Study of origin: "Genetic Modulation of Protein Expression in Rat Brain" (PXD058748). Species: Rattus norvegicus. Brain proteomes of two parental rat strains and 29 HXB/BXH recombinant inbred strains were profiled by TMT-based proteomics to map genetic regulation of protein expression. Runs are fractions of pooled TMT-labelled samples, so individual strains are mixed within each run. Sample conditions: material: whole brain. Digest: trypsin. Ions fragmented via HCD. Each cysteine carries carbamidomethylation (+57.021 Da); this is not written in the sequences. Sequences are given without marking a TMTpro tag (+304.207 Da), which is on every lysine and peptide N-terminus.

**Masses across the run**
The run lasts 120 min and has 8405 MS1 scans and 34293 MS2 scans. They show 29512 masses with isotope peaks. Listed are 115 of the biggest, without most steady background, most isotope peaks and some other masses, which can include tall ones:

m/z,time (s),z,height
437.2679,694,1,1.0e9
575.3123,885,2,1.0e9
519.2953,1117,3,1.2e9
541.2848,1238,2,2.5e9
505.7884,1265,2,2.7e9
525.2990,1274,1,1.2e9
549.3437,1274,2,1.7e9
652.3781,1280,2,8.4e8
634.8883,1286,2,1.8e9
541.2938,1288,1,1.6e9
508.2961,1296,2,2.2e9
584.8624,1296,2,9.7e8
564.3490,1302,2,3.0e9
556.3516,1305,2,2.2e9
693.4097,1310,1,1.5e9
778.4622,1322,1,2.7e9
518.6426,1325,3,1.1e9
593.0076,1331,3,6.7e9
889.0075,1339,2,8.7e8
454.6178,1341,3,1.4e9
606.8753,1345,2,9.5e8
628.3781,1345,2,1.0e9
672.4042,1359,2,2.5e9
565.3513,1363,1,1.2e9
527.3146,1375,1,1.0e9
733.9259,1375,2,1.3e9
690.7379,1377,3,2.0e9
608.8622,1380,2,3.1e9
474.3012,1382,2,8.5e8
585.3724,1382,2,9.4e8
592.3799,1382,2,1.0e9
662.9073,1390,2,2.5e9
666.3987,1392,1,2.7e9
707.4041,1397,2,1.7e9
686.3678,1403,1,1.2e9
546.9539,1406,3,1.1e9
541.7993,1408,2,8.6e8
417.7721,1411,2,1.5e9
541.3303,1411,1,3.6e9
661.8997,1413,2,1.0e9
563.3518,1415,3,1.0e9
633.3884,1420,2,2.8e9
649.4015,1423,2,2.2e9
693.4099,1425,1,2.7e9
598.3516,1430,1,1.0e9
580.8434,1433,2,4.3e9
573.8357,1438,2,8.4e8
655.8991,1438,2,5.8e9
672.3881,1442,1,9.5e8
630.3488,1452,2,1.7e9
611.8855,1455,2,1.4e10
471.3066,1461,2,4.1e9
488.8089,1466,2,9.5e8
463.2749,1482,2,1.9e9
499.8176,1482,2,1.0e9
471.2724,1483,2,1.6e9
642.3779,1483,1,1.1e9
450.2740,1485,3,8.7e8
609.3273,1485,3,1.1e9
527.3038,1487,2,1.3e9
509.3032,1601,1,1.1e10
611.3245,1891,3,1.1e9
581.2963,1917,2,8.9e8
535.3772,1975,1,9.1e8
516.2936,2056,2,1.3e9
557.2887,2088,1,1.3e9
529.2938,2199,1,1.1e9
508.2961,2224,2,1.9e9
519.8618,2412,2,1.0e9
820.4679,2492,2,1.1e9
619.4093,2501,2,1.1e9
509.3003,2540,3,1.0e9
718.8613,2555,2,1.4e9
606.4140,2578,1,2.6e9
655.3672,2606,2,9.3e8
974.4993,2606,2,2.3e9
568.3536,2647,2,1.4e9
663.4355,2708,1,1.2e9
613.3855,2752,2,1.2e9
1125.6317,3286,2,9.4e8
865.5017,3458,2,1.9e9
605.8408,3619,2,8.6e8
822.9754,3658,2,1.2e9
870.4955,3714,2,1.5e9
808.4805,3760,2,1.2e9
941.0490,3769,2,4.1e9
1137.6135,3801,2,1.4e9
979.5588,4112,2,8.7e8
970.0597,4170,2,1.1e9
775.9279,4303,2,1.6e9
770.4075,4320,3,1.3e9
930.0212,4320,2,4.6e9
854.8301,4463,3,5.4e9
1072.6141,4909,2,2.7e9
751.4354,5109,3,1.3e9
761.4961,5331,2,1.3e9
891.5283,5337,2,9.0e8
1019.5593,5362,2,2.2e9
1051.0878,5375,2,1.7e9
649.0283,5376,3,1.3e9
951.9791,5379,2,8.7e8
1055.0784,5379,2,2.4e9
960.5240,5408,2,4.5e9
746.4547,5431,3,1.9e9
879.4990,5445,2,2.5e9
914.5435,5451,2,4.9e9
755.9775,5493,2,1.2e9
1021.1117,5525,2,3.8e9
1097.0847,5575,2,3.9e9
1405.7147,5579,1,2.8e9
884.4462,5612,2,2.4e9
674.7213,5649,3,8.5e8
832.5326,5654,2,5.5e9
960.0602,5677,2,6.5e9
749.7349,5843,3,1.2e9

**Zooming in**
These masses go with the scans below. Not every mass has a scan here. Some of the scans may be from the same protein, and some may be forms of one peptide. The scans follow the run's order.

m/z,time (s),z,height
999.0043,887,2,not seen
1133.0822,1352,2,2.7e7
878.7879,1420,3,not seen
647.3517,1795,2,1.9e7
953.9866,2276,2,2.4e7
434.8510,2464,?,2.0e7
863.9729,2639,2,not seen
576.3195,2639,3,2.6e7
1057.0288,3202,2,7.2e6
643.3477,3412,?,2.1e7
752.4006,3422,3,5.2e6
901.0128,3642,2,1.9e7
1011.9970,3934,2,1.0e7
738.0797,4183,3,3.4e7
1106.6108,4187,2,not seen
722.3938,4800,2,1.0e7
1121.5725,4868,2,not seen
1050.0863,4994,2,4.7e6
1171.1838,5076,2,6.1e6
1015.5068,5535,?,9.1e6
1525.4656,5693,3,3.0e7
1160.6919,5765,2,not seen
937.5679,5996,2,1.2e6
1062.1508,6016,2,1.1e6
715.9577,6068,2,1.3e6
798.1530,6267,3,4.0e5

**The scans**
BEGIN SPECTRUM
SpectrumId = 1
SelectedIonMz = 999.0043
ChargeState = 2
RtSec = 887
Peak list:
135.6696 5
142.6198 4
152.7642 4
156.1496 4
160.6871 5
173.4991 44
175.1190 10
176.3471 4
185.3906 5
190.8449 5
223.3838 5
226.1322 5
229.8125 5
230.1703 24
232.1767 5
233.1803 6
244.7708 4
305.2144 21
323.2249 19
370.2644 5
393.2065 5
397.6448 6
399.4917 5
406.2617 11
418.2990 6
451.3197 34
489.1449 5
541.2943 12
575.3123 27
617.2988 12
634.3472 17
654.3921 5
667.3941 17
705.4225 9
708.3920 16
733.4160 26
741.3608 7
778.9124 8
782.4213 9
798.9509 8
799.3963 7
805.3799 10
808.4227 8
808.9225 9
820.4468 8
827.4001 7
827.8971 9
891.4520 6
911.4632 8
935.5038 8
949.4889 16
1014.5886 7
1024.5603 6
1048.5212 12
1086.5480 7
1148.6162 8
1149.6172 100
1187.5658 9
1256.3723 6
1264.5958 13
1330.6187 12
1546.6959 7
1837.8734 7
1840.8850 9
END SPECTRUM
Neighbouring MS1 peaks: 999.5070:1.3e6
Peak labels: 451.32: y_1; 733.42: b_4; 305.21: intact tag; 667.39: y_3; 634.35: b_3; 949.49: b_6; 1264.60: y_8; 1330.62: b_9; 1048.52: y_6; 406.26: b_1; 705.42: a_4; 782.42: y_4; 820.45: b_5; 911.46: y_5; 1086.55: b_7; 1546.70: b_11
Interpretation: TNNVSEHEDTDK 99%

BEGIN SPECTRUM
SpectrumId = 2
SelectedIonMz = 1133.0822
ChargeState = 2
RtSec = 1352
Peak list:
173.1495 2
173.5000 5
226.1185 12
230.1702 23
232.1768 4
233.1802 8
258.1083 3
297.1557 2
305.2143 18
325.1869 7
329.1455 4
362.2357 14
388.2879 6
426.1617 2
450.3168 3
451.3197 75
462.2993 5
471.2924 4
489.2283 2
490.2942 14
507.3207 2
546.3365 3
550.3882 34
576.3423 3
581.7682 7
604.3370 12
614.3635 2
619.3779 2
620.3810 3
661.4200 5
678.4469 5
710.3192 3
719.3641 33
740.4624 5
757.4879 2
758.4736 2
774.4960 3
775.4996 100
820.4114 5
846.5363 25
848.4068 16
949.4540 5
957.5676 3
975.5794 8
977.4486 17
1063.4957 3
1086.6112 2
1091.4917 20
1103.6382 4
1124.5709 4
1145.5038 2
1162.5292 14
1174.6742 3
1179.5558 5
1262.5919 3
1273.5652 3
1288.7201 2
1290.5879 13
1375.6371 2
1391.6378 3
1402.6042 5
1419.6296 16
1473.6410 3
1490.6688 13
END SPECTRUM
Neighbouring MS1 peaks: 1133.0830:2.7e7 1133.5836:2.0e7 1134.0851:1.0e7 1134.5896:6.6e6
Peak labels: 775.50: y_4; 451.32: y_1; 550.39: y_2; 719.36: b_4; 846.54: y_5; 1091.49: b_7; 305.21: intact tag; 977.45: b_6; 1419.63: b_10; 848.41: b_5; 1162.53: b_8; 362.24: b_1; 490.29: b_2; 1490.67: b_11; 1290.59: b_9; 226.12: internal PQ; 604.34: b_3; 975.58: y_6; 325.19: internal PQV; 820.41: a_5; 462.30: a_2; 678.45: y_3; 1402.60: b_10-NH3; 661.42: y_3-NH3; 949.45: a_6; 1103.64: y_7; 329.15: internal AQE; 1124.57: parent-NH3++; 1174.67: y_8; 1273.57: b_9-NH3; 957.57: y_6-H2O; 1473.64: b_11-NH3; 1262.59: a_9; 576.34: a_3; 1391.64: a_10; 1063.50: a_7; 258.11: internal QE; 757.49: y_4-H2O; 1086.61: y_7-NH3; 297.16: internal APQ; 1288.72: y_9; 1145.50: b_8-NH3; 758.47: y_4-NH3
Interpretation: GQNDEENAQEAPQVK 99%

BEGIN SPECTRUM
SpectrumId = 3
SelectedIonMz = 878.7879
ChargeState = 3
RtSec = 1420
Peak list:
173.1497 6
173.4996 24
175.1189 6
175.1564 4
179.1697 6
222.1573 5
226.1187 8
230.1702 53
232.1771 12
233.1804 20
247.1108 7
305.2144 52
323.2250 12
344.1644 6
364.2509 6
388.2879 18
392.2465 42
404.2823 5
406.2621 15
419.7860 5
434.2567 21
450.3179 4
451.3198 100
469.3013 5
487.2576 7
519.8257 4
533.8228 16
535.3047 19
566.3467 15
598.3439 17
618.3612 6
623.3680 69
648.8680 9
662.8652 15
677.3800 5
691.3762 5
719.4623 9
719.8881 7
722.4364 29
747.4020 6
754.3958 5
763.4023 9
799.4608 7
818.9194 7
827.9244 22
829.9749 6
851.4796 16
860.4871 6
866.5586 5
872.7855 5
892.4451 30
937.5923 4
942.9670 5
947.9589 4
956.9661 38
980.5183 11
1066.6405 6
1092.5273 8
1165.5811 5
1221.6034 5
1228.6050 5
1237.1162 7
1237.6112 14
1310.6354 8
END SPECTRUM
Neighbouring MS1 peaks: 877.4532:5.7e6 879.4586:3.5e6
Peak labels: 451.32: y_1; 623.37: y_3; 305.21: intact tag; 956.97: b_12++; 892.45: b_11++; 722.44: y_4; 827.92: b_10++; 434.26: b_1; 598.34: b_5++; 533.82: b_4++; 851.48: y_5; 662.87: b_6++; 566.35: y_2; 406.26: a_1; 980.52: y_6; 763.40: b_9++; 1310.64: y_10; 1092.53: b_15++; 818.92: b_10-H2O++; 719.89: b_8++; 1066.64: b_4; 691.38: b_7++; 872.79: parent-H2O+++; 866.56: b_2; 469.30: b_3++; 754.40: b_9-H2O++; 947.96: b_12-H2O++; 937.59: b_3
Interpretation: EKAEEEGGSEEEVGDK 99%

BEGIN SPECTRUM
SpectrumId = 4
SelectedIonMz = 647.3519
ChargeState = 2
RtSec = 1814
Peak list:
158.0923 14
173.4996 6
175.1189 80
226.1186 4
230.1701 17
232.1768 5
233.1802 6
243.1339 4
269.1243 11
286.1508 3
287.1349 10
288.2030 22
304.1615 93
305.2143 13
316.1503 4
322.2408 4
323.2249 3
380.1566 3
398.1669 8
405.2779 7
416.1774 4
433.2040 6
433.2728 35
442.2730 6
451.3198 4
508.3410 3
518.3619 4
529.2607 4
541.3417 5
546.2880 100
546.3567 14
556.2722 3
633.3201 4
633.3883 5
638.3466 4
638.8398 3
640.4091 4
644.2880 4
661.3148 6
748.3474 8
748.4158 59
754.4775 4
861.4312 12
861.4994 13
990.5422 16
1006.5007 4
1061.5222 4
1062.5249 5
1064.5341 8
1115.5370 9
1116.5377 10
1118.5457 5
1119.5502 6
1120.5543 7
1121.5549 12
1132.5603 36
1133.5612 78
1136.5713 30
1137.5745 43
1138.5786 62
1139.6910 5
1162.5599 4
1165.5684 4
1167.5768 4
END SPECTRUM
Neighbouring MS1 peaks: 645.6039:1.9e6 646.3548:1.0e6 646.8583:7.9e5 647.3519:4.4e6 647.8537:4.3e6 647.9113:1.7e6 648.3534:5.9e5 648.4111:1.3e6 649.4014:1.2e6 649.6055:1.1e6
Peak labels: 546.29: y_4; 304.16: y_2; 175.12: y_1; 748.42: b_4; 433.27: b_1; 990.54: b_6; 158.09: y_1-NH3; 546.36: b_2; 305.21: intact tag; 861.50: b_5; 861.43: y_7; 287.13: y_2-NH3; 748.35: y_6; 405.28: a_1; 433.20: y_3; 661.31: y_5; 633.39: b_3; 638.35: parent-H2O++; 416.18: y_3-NH3; 316.15: internal LSD; 518.36: a_2; 644.29: y_5-NH3; 529.26: y_4-NH3; 243.13: internal IE; 638.84: parent-NH3++; 286.15: y_2-H2O
Interpretation: QLSDIEER 99%

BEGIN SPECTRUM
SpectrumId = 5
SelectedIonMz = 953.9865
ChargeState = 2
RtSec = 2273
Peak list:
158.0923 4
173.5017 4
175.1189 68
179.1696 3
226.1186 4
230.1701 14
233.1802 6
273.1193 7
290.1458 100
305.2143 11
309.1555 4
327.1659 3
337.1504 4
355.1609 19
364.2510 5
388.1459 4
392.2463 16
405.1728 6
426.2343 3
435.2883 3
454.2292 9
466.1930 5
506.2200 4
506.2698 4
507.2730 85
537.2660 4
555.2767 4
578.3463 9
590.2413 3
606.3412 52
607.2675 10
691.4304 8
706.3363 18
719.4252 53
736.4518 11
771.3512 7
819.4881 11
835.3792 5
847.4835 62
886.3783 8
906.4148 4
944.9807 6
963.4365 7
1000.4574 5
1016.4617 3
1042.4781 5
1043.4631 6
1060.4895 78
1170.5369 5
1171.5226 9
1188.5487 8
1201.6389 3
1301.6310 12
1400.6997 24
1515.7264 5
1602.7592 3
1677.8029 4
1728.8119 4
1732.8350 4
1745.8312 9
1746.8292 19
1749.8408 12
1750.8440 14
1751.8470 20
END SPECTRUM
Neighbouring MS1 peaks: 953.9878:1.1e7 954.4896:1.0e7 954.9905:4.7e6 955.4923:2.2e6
Peak labels: 290.15: y_2; 507.27: b_2; 1060.49: y_10; 175.12: y_1; 847.48: b_5; 719.43: b_4; 606.34: b_3; 1400.70: y_13; 355.16: internal PGAE; 706.34: y_6; 392.25: b_1; 1301.63: y_12; 819.49: a_5; 305.21: intact tag; 607.27: y_5; 454.23: internal PGAEV; 1171.52: y_11-NH3; 578.35: a_3; 1188.55: y_11; 691.43: a_4; 963.44: y_9; 273.12: y_2-NH3; 405.17: y_3; 944.98: parent-H2O++; 1043.46: y_10-NH3; 1042.48: y_10-H2O; 1515.73: y_14; 835.38: y_7; 364.25: a_1; 1170.54: y_11-H2O; 388.15: y_3-NH3; 158.09: y_1-NH3; 226.12: internal QP; 906.41: y_8; 506.22: y_4; 555.28: internal PGAEVT; 590.24: y_5-NH3; 1201.64: b_9
Interpretation: SDVLQPGAEVTTDDR 99%

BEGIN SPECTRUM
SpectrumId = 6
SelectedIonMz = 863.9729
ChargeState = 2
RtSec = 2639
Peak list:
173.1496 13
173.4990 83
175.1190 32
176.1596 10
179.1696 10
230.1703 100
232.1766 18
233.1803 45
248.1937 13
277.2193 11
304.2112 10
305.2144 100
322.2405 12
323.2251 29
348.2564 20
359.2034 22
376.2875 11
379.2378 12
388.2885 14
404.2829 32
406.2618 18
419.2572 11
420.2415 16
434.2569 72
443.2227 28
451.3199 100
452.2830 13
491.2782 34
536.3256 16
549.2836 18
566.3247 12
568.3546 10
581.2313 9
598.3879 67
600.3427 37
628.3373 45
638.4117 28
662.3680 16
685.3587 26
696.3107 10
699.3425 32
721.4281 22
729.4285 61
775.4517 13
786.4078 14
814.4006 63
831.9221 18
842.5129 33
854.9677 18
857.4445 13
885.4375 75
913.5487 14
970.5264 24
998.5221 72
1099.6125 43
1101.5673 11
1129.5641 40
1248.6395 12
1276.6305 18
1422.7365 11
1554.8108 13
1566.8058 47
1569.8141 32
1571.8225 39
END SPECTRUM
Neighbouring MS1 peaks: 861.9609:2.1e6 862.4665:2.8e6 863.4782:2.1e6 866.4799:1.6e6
Peak labels: 451.32: y_1; 305.21: intact tag; 885.44: b_6; 998.52: b_7; 434.26: b_1; 598.39: y_2; 814.40: b_5; 729.43: y_3; 628.34: b_3; 1099.61: y_7; 1129.56: b_8; 600.34: a_3; 491.28: b_2; 842.51: y_4; 443.22: b_6++; 685.36: b_4; 970.53: a_7; 1276.63: b_9; 406.26: a_1; 854.97: parent-H2O++; 786.41: a_5; 913.55: y_5; 857.44: a_6; 1248.64: a_9; 1101.57: a_8
Interpretation: EGHGEAIMFK 99%

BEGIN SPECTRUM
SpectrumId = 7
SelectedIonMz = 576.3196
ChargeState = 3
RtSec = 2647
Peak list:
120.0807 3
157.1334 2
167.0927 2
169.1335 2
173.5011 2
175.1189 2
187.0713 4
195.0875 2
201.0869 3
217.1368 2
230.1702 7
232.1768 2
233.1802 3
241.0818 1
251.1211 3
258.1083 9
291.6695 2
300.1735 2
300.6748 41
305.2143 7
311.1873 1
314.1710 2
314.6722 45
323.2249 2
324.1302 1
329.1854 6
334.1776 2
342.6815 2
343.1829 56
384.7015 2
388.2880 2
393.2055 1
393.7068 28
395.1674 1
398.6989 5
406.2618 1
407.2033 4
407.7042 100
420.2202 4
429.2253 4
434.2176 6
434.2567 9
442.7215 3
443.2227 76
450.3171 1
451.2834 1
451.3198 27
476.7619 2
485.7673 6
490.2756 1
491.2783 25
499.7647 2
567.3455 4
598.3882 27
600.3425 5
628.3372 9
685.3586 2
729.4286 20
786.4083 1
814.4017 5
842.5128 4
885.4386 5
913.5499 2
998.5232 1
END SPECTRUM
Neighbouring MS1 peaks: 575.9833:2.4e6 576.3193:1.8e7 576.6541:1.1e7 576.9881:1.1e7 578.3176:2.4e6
Same neutral mass as scan 6, at another charge and at about the same time. The peaks in common include that scan's b_6, b_6++, b_7, y_1, y_2, y_3, y_4 and y_5.
Peak labels: 407.70: b_5++; 443.22: b_6++; 343.18: b_4++; 314.67: b_3++; 598.39: y_2; 451.32: y_1; 491.28: b_2; 729.43: y_3; 628.34: b_3; 258.11: internal GEA; 434.26: b_1; 305.21: intact tag; 434.22: b_6-H2O++; 600.34: a_3; 814.40: b_5; 885.44: b_6; 398.70: b_5-H2O++; 187.07: internal GE; 842.51: y_4; 201.09: internal EA; 120.08: imm(F); 195.09: internal GH; 314.17: internal EAI; 685.36: b_4; 499.76: b_7++; 334.18: b_4-H2O++; 913.55: y_5; 167.09: internal GH-CO; 786.41: a_5; 395.17: internal HGEA; 406.26: a_1; 998.52: b_7; 324.13: internal HGE
Interpretation: EGHGEAIMFK 99%

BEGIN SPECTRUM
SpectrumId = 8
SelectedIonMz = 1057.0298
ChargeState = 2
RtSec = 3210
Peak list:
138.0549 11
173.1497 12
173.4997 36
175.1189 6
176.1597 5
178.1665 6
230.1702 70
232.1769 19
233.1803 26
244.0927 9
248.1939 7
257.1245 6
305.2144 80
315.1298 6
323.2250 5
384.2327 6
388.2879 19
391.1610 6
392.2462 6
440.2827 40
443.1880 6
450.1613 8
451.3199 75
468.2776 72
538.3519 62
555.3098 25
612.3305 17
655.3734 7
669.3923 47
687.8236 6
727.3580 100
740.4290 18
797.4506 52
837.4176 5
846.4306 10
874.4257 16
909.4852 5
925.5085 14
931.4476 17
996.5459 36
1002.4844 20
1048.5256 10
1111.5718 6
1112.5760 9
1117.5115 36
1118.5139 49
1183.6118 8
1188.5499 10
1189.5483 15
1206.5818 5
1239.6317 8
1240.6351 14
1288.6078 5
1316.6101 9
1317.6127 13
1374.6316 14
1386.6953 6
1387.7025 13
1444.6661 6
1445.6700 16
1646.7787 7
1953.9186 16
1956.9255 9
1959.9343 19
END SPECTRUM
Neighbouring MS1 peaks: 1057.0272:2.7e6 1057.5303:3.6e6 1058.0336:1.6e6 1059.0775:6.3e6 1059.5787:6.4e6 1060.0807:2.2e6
Peak labels: 727.36: b_4; 305.21: intact tag; 451.32: y_1; 468.28: b_1; 538.35: y_2; 797.45: y_5; 1118.51: b_8 isotope; 669.39: y_3; 440.28: a_1; 996.55: y_7; 1117.51: b_8; 555.31: b_2; 1002.48: b_7; 740.43: y_4; 931.45: b_6; 612.33: b_3; 874.43: b_5; 925.51: y_6; 1317.61: b_10 isotope; 846.43: a_5; 1188.55: b_9; 1316.61: b_10; 244.09: internal GAD; 1239.63: y_10; 257.12: internal AQG; 1386.70: y_11; 1111.57: y_8; 315.13: internal DAQ; 1444.67: b_12; 391.16: internal DFGA; 1288.61: a_10
Interpretation: YSGDFGADAQGAMSK 99%

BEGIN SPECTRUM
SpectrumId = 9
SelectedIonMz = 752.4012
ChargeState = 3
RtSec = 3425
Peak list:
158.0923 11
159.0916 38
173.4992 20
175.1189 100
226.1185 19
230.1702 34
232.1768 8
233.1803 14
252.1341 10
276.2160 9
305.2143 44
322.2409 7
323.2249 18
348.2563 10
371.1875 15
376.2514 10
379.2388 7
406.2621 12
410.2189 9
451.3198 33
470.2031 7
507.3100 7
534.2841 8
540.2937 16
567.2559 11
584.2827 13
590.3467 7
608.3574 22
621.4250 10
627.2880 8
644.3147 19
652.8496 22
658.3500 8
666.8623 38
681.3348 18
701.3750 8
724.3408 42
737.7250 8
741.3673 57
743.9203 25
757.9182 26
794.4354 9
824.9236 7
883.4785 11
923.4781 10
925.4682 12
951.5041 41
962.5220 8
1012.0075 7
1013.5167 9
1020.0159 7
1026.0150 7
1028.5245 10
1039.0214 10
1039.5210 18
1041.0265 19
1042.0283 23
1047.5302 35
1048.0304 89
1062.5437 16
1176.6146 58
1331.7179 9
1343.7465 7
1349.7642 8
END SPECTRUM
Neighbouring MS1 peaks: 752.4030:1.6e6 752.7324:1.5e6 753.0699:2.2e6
Peak labels: 175.12: y_1; 741.37: y_6; 305.21: intact tag; 724.34: y_6-NH3; 951.50: y_8; 666.86: y_11++; 159.09: imm(W); 757.92: b_10++; 608.36: b_3; 652.85: b_8++; 226.12: internal PQ; 644.31: y_5; 1062.54: b_6-NH3; 540.29: b_6++; 371.19: y_6++; 406.26: b_1; 925.47: y_15++; 883.48: b_13++; 567.26: internal PPGWE; 158.09: y_1-NH3; 252.13: internal PPG; 923.48: b_5; 794.44: b_4; 701.38: b_9++; 658.35: y_11-NH3++; 627.29: y_5-NH3; 590.35: b_3-H2O; 507.31: b_2; 470.20: internal PGWE
Interpretation: TTTWERPQPLPPGWER 99%

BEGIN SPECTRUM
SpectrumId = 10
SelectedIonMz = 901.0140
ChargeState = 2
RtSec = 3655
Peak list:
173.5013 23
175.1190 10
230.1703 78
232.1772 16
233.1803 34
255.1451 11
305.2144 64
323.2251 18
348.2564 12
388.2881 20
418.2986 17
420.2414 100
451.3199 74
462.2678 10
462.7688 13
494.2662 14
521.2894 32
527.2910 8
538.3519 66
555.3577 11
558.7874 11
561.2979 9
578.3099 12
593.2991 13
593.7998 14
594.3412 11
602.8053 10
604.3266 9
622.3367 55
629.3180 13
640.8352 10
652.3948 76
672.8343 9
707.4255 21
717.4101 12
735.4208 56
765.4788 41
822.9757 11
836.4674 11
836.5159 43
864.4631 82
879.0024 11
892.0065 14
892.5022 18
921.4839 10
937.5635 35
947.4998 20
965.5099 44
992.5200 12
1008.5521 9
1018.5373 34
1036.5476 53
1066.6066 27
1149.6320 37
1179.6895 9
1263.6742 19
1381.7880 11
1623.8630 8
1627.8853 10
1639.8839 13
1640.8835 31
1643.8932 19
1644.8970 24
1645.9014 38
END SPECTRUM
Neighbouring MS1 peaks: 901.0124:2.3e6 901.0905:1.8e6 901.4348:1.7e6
Peak labels: 420.24: b_1; 864.46: b_5; 652.39: y_3; 451.32: y_1; 538.35: y_2; 305.21: intact tag; 735.42: b_4; 622.34: b_3; 1036.55: b_7; 965.51: b_6; 836.52: y_5; 765.48: y_4; 1149.63: b_8; 937.56: y_6; 1018.54: b_7-H2O; 521.29: b_2; 1066.61: y_7; 707.43: a_4; 947.50: b_6-H2O; 1263.67: b_9; 892.50: parent-NH3++; 892.01: parent-H2O++; 717.41: b_4-H2O; 836.47: a_5; 594.34: a_3; 1381.79: y_10; 1008.55: a_7; 604.33: b_3-H2O; 1179.69: y_8
Interpretation: DTTLETALNSK 99%

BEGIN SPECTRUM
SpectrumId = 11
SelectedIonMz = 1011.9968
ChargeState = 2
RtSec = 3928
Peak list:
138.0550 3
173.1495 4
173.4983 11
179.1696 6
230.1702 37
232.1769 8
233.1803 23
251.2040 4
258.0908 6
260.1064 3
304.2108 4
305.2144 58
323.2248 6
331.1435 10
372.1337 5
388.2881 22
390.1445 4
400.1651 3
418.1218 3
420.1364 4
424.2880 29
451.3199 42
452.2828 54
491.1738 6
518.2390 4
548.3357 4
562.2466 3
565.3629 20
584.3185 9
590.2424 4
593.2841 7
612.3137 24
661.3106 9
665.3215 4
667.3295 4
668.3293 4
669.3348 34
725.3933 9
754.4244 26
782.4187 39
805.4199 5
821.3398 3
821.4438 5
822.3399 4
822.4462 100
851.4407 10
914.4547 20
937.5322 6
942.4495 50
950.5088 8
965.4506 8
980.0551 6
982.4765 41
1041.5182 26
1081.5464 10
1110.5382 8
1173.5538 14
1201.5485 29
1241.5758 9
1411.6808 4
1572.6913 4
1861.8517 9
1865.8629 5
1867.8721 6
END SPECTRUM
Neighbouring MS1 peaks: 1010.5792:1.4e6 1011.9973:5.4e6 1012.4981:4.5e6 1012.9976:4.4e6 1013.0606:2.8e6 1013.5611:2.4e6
Peak labels: 822.45: y_4; 305.21: intact tag; 452.28: b_1; 942.45: b_5; 451.32: y_1; 982.48: y_5; 782.42: b_4; 669.33: b_3; 424.29: a_1; 1201.55: b_7; 754.42: a_4; 1041.52: b_6; 612.31: b_2; 565.36: y_2; 914.45: a_5; 1173.55: a_7; 1081.55: y_6; 331.14: internal CGL; 725.39: y_3; 584.32: a_2; 1241.58: y_7; 965.45: y_5-NH3; 491.17: internal CGLC; 258.09: internal CP; 805.42: y_4-NH3; 372.13: internal PCN; 548.34: y_2-NH3; 420.14: internal CVC; 1411.68: y_9; 418.12: internal CPC; 260.11: internal CV
Interpretation: FCGLCVCPCNK 99%

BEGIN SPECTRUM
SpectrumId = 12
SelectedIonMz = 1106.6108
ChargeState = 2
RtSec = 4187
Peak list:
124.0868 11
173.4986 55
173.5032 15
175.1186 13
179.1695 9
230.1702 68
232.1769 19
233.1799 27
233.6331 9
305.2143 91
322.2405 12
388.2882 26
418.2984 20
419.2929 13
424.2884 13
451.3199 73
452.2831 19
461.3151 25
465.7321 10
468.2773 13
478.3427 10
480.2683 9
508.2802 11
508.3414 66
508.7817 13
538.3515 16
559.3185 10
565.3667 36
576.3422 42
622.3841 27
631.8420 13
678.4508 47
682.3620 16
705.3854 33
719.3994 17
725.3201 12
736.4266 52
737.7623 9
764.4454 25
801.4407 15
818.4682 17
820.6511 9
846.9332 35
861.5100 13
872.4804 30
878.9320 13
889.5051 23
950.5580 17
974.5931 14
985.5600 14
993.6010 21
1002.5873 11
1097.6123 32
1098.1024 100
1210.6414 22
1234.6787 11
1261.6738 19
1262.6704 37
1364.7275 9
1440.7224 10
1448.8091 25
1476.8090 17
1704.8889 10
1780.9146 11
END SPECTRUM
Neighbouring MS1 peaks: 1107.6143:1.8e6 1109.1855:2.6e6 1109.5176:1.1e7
Peak labels: 1098.10: parent-NH3++; 305.21: intact tag; 451.32: y_1; 508.34: y_2; 736.43: y_4; 576.34: b_2; 1262.67: b_8; 705.39: b_3; 1097.61: parent-H2O++; 872.48: b_5-NH3; 622.38: y_3; 461.32: b_1; 1448.81: a_10; 889.51: b_5; 1210.64: y_8; 950.56: y_6; 1476.81: b_10; 818.47: b_4; 719.40: y_4-NH3; 682.36: b_9++; 801.44: b_4-NH3; 985.56: b_6-NH3; 974.59: a_6; 861.51: a_5; 631.84: b_8++; 1002.59: b_6; 1234.68: a_8; 1704.89: b_12; 559.32: b_2-NH3
Interpretation: RDEIAIMETINNGK 99%

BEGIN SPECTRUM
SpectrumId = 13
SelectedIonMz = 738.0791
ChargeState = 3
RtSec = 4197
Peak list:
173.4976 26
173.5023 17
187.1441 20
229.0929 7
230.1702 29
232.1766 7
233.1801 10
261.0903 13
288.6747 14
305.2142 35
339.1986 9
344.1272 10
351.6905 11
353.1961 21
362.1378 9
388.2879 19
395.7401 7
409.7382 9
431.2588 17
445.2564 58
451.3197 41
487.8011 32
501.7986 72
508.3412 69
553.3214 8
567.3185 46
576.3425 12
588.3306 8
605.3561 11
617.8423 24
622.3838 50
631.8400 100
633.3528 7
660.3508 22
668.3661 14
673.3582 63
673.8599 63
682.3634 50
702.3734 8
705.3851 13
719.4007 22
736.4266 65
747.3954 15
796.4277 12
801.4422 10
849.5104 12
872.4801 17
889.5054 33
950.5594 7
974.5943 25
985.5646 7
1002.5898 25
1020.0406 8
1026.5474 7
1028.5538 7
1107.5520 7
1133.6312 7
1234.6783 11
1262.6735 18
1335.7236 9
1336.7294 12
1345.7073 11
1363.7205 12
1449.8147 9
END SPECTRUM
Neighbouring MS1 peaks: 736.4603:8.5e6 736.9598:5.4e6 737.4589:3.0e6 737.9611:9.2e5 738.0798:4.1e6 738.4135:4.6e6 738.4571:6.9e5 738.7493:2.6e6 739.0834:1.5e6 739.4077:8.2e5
The same neutral mass as scan 12, at another charge and at about the same time. Shared peaks include scan 12's b_8, b_8++, b_9++, y_1, y_2, y_3, y_4 and y_6.
Peak labels: 631.84: b_8++; 501.80: b_6++; 508.34: y_2; 736.43: y_4; 673.86: b_9-H2O++ isotope; 673.36: b_9-H2O++; 445.26: b_5++; 622.38: y_3; 682.36: b_9++; 567.32: b_7++; 451.32: y_1; 305.21: intact tag; 889.51: b_5; 1002.59: b_6; 974.59: a_6; 719.40: y_4-NH3; 353.20: b_3++; 1262.67: b_8; 872.48: b_5-NH3; 288.67: b_2++; 705.39: b_3; 261.09: internal ME; 576.34: b_2; 1336.73: a_9 isotope; 849.51: y_5; 1363.72: b_9; 1345.71: b_9-H2O; 1234.68: a_8; 605.36: y_3-NH3; 801.44: b_4-NH3; 344.13: internal MET-H2O; 1335.72: a_9; 362.14: internal MET; 409.74: b_4++; 985.56: b_6-NH3; 950.56: y_6; 1133.63: b_7; 229.09: internal NN
Interpretation: RDEIAIMETINNGK 99%

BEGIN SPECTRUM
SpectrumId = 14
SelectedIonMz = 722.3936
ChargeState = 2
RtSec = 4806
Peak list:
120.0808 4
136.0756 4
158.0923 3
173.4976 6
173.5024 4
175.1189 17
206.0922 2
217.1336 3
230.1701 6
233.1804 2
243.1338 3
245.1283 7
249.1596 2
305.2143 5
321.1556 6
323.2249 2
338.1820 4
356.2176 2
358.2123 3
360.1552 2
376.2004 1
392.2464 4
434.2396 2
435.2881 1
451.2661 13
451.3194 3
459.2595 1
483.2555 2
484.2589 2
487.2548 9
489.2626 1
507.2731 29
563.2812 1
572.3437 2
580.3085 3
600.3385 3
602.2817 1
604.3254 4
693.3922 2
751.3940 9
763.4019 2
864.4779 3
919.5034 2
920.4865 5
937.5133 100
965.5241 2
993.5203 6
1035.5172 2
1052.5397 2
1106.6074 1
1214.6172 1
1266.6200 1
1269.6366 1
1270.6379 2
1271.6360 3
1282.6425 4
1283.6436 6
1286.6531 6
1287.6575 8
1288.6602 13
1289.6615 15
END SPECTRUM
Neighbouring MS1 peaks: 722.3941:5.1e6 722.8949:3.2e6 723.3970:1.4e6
Peak labels: 937.51: y_7; 507.27: b_2; 175.12: y_1; 451.27: y_3; 751.39: b_4; 487.25: internal PFLE; 245.13: internal PF; 993.52: b_6; 321.16: y_2-NH3; 305.21: intact tag; 920.49: y_7-NH3; 604.33: b_3; 120.08: imm(F); 392.25: b_1; 338.18: y_2; 136.08: imm(Y); 358.21: internal PFL; 864.48: b_5; 600.34: internal PFLEL; 243.13: internal LE; 217.13: internal PF-CO; 158.09: y_1-NH3; 580.31: y_4; 434.24: y_3-NH3; 919.50: y_7-H2O; 356.22: internal LEL; 1052.54: y_8; 360.16: internal DPF; 693.39: y_5; 763.40: internal PFLELY; 965.52: a_6; 1035.52: y_8-NH3; 489.26: b_2-H2O; 1106.61: b_7; 563.28: y_4-NH3
Interpretation: SDPFLELYR 99%

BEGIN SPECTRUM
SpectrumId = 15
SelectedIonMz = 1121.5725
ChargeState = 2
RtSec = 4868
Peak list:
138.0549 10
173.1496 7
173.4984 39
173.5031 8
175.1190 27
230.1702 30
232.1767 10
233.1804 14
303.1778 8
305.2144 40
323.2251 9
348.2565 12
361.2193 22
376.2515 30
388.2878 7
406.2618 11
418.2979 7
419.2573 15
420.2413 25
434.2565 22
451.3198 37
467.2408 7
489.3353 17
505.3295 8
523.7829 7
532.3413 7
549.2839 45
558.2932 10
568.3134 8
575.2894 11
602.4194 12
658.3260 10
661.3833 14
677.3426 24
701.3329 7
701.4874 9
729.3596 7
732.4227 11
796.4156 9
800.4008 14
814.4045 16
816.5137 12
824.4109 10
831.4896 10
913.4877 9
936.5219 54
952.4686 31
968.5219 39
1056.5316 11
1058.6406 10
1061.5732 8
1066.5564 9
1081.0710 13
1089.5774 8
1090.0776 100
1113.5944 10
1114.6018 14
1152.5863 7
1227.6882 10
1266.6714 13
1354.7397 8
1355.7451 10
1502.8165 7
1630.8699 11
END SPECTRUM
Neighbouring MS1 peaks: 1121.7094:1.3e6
Peak labels: 549.28: b_2; 305.21: intact tag; 952.47: b_5; 175.12: y_1; 677.34: b_3; 434.26: b_1; 1114.60: y_11-CH4SO isotope; 800.40: y_8-CH4SO; 406.26: a_1; 575.29: y_5; 1113.59: y_11-CH4SO; 658.33: y_6-CH4SO; 1355.75: y_13-CH4SO isotope; 824.41: b_4; 913.49: y_9-CH4SO; 796.42: a_4; 1354.74: y_13-CH4SO; 1089.58: parent-CH4SO++; 303.18: y_2; 1152.59: b_7; 729.36: y_7-CH4SO; 1502.82: b_11-H2O
Interpretation: EDQFQLSLLAAM[Oxidation]GNTQR 99%

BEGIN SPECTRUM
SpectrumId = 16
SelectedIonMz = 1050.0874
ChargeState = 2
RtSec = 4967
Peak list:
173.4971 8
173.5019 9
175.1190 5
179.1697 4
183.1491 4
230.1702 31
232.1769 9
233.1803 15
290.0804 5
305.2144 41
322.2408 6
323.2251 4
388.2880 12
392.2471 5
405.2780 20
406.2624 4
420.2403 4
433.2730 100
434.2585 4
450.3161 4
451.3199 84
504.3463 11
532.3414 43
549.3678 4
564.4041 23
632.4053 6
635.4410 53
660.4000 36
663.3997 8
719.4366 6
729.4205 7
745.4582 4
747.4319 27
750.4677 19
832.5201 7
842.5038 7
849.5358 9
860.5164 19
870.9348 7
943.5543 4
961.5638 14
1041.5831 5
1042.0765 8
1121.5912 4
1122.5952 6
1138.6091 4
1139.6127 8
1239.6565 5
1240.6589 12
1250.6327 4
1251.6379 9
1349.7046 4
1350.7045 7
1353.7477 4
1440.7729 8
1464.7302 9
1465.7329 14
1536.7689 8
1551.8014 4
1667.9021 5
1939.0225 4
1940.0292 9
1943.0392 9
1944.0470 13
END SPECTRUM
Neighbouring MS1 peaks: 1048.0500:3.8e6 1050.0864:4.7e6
Peak labels: 433.27: b_1; 451.32: y_1; 635.44: y_3; 532.34: b_2; 305.21: intact tag; 660.40: b_3; 747.43: b_4; 564.40: y_2; 405.28: a_1; 750.47: y_4; 860.52: b_5; 1465.73: b_10 isotope; 961.56: b_6; 504.35: a_2; 849.54: y_5; 1464.73: b_10; 729.42: b_4-H2O; 832.52: a_5; 842.50: b_5-H2O; 632.41: a_3; 719.44: a_4; 290.08: internal CE; 1239.66: y_8; 943.55: b_6-H2O; 1349.70: b_9; 1121.59: b_7; 1250.63: b_8; 1138.61: y_7
Interpretation: QVQSLTCEVDALK 99%

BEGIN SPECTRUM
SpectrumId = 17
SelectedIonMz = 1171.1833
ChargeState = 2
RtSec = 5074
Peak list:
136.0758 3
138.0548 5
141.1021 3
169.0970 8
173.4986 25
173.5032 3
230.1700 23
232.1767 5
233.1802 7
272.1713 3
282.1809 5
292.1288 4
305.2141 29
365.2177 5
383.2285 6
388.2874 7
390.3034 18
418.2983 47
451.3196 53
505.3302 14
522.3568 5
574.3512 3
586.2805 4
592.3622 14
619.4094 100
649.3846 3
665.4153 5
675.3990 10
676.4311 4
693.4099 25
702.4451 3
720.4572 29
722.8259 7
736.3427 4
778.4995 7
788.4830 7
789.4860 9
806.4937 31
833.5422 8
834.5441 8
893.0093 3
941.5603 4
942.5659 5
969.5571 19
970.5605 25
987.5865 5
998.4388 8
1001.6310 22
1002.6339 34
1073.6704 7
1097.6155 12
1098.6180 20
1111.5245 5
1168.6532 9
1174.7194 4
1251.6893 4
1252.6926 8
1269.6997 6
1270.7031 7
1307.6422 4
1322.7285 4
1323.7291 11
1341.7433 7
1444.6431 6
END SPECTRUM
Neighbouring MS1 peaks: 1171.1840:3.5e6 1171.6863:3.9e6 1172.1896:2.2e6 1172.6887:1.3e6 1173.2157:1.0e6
Peak labels: 619.41: y_3; 451.32: y_1; 418.30: b_1; 806.49: b_5; 720.46: y_4; 305.21: intact tag; 693.41: b_4; 1001.63: y_7; 969.56: b_6; 390.30: a_1; 505.33: b_2; 592.36: b_3; 1097.62: b_7; 675.40: b_4-H2O; 1168.65: b_8; 169.10: internal AP; 834.54: y_5 isotope; 833.54: y_5; 1270.70: b_9 isotope; 788.48: b_5-H2O; 778.50: a_5; 1269.70: b_9; 383.23: internal PALT; 522.36: y_2; 282.18: internal PAL; 942.57: a_6 isotope; 665.42: a_4; 1251.69: b_9-H2O; 941.56: a_6; 1322.73: b_10-H2O; 292.13: internal YQ; 136.08: imm(Y); 702.45: y_4-H2O; 574.35: b_3-H2O; 141.10: internal AP-CO
Interpretation: ISSTLYQATAPALTPAK 99%

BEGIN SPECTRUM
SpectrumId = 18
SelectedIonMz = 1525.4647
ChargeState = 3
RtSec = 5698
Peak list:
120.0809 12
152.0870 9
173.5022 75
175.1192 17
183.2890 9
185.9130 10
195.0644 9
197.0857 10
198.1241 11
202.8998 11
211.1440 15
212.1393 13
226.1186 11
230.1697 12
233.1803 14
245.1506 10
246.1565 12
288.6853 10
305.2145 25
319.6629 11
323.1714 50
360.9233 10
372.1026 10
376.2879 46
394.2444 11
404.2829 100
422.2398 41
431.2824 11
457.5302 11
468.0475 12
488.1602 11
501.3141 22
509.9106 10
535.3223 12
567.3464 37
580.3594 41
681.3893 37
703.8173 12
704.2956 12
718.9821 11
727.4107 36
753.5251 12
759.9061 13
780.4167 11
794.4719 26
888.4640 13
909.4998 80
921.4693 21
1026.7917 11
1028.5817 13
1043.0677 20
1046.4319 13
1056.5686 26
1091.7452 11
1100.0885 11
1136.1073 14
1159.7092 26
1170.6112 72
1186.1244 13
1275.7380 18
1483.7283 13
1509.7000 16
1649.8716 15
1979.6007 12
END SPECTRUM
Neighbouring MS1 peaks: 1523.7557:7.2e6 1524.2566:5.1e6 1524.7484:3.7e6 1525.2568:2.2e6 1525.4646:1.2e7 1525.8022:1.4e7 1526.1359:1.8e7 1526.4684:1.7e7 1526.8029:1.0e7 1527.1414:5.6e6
Peak labels: 404.28: b_1; 909.50: b_5; 1170.61: b_7; 323.17: internal PPQ; 376.29: a_1; 580.36: y_8++; 422.24: internal PPQV; 681.39: b_3; 567.35: b_2; 727.41: y_7; 1159.71: y_8; 1056.57: b_6; 794.47: b_4; 305.21: intact tag; 501.31: y_5; 175.12: y_1; 211.14: internal PL; 759.91: y_11++; 1186.12: y_19++; 120.08: imm(F); 246.16: y_2; 535.32: internal PPQVL; 198.12: internal PQ-CO; 226.12: internal PQ; 488.16: internal QEDD
Interpretation: VYNLDFNPPQVLGVDDITGEPLVQQEDDKPEALAAR 90%

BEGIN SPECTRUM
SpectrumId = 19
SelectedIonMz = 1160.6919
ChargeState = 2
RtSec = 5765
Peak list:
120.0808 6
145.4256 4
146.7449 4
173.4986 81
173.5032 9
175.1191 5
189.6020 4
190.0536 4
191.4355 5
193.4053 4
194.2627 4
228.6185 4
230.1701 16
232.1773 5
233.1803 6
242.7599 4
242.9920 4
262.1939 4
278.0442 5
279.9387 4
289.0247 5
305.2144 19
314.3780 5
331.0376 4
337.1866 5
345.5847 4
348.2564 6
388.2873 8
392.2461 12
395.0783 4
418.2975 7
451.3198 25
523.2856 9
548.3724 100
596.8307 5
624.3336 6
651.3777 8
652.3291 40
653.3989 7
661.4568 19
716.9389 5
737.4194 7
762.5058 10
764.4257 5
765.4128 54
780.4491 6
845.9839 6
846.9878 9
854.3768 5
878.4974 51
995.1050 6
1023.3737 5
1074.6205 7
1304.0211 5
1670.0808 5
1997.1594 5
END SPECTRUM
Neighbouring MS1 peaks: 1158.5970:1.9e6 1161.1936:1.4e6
Peak labels: 548.37: y_2; 765.41: b_4; 878.50: b_5; 652.33: b_3; 451.32: y_1; 305.21: intact tag; 661.46: y_3; 392.25: b_1; 762.51: y_4; 523.29: b_2; 737.42: a_4; 1074.62: b_7; 624.33: a_3
Interpretation: SMEILPVGTLNVTLPK 99%

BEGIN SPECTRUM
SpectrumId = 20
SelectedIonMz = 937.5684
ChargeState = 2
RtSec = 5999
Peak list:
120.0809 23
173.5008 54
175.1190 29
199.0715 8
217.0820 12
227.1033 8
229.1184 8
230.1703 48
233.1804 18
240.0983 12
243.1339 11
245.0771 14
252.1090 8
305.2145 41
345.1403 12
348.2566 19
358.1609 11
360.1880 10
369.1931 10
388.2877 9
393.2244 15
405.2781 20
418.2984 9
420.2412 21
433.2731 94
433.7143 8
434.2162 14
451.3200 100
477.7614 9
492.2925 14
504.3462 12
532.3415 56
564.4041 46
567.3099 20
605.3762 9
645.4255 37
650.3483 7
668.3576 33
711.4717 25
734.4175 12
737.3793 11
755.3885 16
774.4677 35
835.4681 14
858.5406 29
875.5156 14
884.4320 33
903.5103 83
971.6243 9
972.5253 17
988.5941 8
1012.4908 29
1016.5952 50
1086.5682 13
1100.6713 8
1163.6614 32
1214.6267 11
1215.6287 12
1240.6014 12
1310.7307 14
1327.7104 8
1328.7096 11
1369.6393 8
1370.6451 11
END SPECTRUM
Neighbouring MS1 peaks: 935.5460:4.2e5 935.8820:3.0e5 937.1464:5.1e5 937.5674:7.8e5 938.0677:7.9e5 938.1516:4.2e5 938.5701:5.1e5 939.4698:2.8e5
Peak labels: 451.32: y_1; 433.27: b_1; 903.51: b_5; 532.34: b_2; 1016.60: b_6; 564.40: y_2; 305.21: intact tag; 645.43: b_3; 774.47: b_4; 1163.66: b_7; 858.54: y_4; 711.47: y_3; 120.08: imm(F); 405.28: a_1; 1310.73: b_8; 875.52: a_5; 504.35: a_2; 243.13: internal LE; 971.62: y_5; 1100.67: y_6; 988.59: a_6
Interpretation: QVLEEIFFLK 99%
Probable second peptide in the scan: DFTSEQIDEILQNHTEIVFAR/3 at m/z 937.15, with 175.12: y_1; 393.22: y_3; 492.29: y_4; 567.31: b_2; 605.38: y_5; 668.36: b_3; 734.42: y_6; 755.39: b_4; 835.47: y_7; 884.43: b_5; 972.53: y_8; 1012.49: b_6; 1086.57: y_9; 1214.63: y_10; 1240.60: b_8; 1327.71: y_11; 1369.64: b_9

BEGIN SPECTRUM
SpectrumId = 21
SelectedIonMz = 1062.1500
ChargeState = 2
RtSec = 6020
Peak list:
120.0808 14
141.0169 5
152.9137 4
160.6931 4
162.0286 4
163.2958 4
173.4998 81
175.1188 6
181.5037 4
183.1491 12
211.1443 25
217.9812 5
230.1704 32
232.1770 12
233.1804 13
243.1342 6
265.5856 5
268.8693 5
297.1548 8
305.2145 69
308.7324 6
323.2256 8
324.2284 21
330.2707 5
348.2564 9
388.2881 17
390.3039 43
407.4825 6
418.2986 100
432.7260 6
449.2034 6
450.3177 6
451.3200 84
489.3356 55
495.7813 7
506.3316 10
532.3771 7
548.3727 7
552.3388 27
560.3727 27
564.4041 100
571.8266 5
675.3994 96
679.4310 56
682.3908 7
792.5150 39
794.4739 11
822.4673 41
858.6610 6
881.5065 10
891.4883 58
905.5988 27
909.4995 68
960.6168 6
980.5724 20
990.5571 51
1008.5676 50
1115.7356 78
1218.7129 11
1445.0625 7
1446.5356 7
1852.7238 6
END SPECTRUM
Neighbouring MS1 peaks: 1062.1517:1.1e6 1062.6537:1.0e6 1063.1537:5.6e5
Peak labels: 564.40: y_2; 418.30: b_1; 675.40: b_4; 451.32: y_1; 1115.74: y_7; 305.21: intact tag; 909.50: b_6; 891.49: b_6-H2O; 679.43: y_3; 489.34: b_2; 990.56: b_7-H2O; 1008.57: b_7; 390.30: a_1; 822.47: b_5; 792.52: y_4; 560.37: b_3; 552.34: internal PLIID; 905.60: y_5; 211.14: internal PL; 324.23: internal PLI; 980.57: a_7; 120.08: imm(F); 183.15: internal PL-CO; 1218.71: b_9; 794.47: a_5; 881.51: a_6; 532.38: a_3; 449.20: internal DFSV
Interpretation: LAADFSVPLIIDIK 99%

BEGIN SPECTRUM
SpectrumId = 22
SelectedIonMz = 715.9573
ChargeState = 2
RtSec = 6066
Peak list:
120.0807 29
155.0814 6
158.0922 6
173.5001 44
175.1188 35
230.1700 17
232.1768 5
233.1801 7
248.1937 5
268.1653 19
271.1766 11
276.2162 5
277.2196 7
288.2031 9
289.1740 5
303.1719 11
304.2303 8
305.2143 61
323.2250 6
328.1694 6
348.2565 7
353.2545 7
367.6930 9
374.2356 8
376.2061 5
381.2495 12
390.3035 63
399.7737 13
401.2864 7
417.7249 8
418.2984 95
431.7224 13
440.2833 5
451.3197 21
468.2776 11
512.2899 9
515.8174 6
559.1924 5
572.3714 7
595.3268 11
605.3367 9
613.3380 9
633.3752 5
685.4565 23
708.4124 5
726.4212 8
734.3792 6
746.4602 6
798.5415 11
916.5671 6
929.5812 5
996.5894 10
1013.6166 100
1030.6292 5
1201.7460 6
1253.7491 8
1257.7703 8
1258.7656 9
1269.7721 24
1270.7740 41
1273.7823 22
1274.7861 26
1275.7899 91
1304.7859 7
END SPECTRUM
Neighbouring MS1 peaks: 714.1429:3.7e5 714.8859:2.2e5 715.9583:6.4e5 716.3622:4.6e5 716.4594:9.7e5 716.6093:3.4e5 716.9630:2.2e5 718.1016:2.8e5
Peak labels: 1013.62: y_9; 418.30: b_1; 390.30: a_1; 305.21: intact tag; 175.12: y_1; 685.46: b_4; 268.17: internal PGL; 381.25: internal PGLL; 798.54: b_5; 271.18: y_2-NH3; 996.59: y_9-NH3; 613.34: internal PGLLMT; 288.20: y_2; 512.29: internal PGLLM; 572.37: b_3; 401.29: y_3; 746.46: y_6; 158.09: y_1-NH3; 916.57: y_8; 1030.63: b_7; 633.38: y_5; 929.58: b_6
Interpretation: LPGLLMTIIR 99%

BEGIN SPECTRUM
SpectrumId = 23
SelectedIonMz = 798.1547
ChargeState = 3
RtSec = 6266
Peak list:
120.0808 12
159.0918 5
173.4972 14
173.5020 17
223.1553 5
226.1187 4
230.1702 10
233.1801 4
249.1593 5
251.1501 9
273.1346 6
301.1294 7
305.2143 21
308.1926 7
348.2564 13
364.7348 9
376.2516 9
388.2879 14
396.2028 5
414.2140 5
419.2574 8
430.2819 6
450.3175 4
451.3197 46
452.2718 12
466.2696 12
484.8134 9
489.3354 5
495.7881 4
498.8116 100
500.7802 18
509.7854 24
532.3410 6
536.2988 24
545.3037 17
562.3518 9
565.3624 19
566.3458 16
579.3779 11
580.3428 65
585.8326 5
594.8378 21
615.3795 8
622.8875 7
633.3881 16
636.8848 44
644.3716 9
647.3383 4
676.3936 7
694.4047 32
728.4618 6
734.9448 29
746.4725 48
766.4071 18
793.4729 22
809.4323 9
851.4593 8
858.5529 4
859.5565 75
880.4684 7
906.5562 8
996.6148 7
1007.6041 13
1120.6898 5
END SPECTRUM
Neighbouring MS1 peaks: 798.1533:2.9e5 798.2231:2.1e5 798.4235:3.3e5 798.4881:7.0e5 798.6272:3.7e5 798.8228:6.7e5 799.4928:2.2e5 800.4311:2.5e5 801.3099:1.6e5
Peak labels: 498.81: b_6++; 859.56: b_5; 580.34: b_7++; 746.47: b_4; 451.32: y_1; 636.88: b_8++; 694.40: y_3; 734.94: b_10-H2O++; 793.47: y_4; 305.21: intact tag; 565.36: y_2; 633.39: b_3; 1007.60: y_6; 251.15: internal LH; 419.26: b_1; 615.38: b_3-H2O; 906.56: y_5; 301.13: internal HY; 996.61: b_6; 676.39: y_3-H2O; 728.46: b_4-H2O; 532.34: b_2; 273.13: internal HY-CO; 414.21: internal LHY; 1120.69: y_7; 223.16: internal LH-CO; 495.79: y_6-NH3++
Interpretation: NITLLHYLITIVENK 99%

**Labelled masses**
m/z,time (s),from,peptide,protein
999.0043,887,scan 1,TNNVSEHEDTDK,Copb1
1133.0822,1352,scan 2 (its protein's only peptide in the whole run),GQNDEENAQEAPQVK,Macrod2 (rests on one peptide)
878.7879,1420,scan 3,EKAEEEGGSEEEVGDK,Nefm
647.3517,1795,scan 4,QLSDIEER,Nefm
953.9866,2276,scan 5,SDVLQPGAEVTTDDR,Sec24c
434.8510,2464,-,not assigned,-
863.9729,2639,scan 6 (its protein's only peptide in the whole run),EGHGEAIMFK,Padi2 (rests on one peptide)
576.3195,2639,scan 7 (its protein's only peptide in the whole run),EGHGEAIMFK,Padi2 (rests on one peptide)
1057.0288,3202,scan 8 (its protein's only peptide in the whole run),YSGDFGADAQGAMSK,Mb (rests on one peptide)
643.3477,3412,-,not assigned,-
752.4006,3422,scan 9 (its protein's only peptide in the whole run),TTTWERPQPLPPGWER,Wwp1 (rests on one peptide)
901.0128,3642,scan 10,DTTLETALNSK,"RCG47910, isoform CRA_a (A6I0S5)"
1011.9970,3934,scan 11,FCGLCVCPCNK,Snap25
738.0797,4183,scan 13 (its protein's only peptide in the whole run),RDEIAIMETINNGK,Aldh9a1 (rests on one peptide)
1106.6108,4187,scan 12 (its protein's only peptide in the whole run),RDEIAIMETINNGK,Aldh9a1 (rests on one peptide)
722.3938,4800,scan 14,SDPFLELYR,Cpne7
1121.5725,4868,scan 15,EDQFQLSLLAAM[Oxidation]GNTQR,Copb1
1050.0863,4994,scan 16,QVQSLTCEVDALK,Vim
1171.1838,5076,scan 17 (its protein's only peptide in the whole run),ISSTLYQATAPALTPAK,Krtcap2 (rests on one peptide)
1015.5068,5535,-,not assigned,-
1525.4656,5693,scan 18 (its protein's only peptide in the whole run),VYNLDFNPPQVLGVDDITGEPLVQQEDDKPEALAAR,Ak4 (rests on one peptide)
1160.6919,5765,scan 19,SMEILPVGTLNVTLPK,Osbpl6
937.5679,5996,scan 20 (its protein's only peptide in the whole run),QVLEEIFFLK,Smg1 (rests on one peptide)
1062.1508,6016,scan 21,LAADFSVPLIIDIK,Cad
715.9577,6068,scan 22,LPGLLMTIIR,Copb1
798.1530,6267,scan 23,NITLLHYLITIVENK,Daam1

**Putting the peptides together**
- Scans 1, 15 and 22: 3 peptides of Coatomer subunit beta (Copb1, P23514). These scans cover residues 55-64, 367-378 and 686-702 of its 953 residues.
- Scans 3 and 4: 2 peptides of Neurofilament medium polypeptide (Nefm, P12839). These scans cover residues 343-350 and 705-720 of its 846 residues.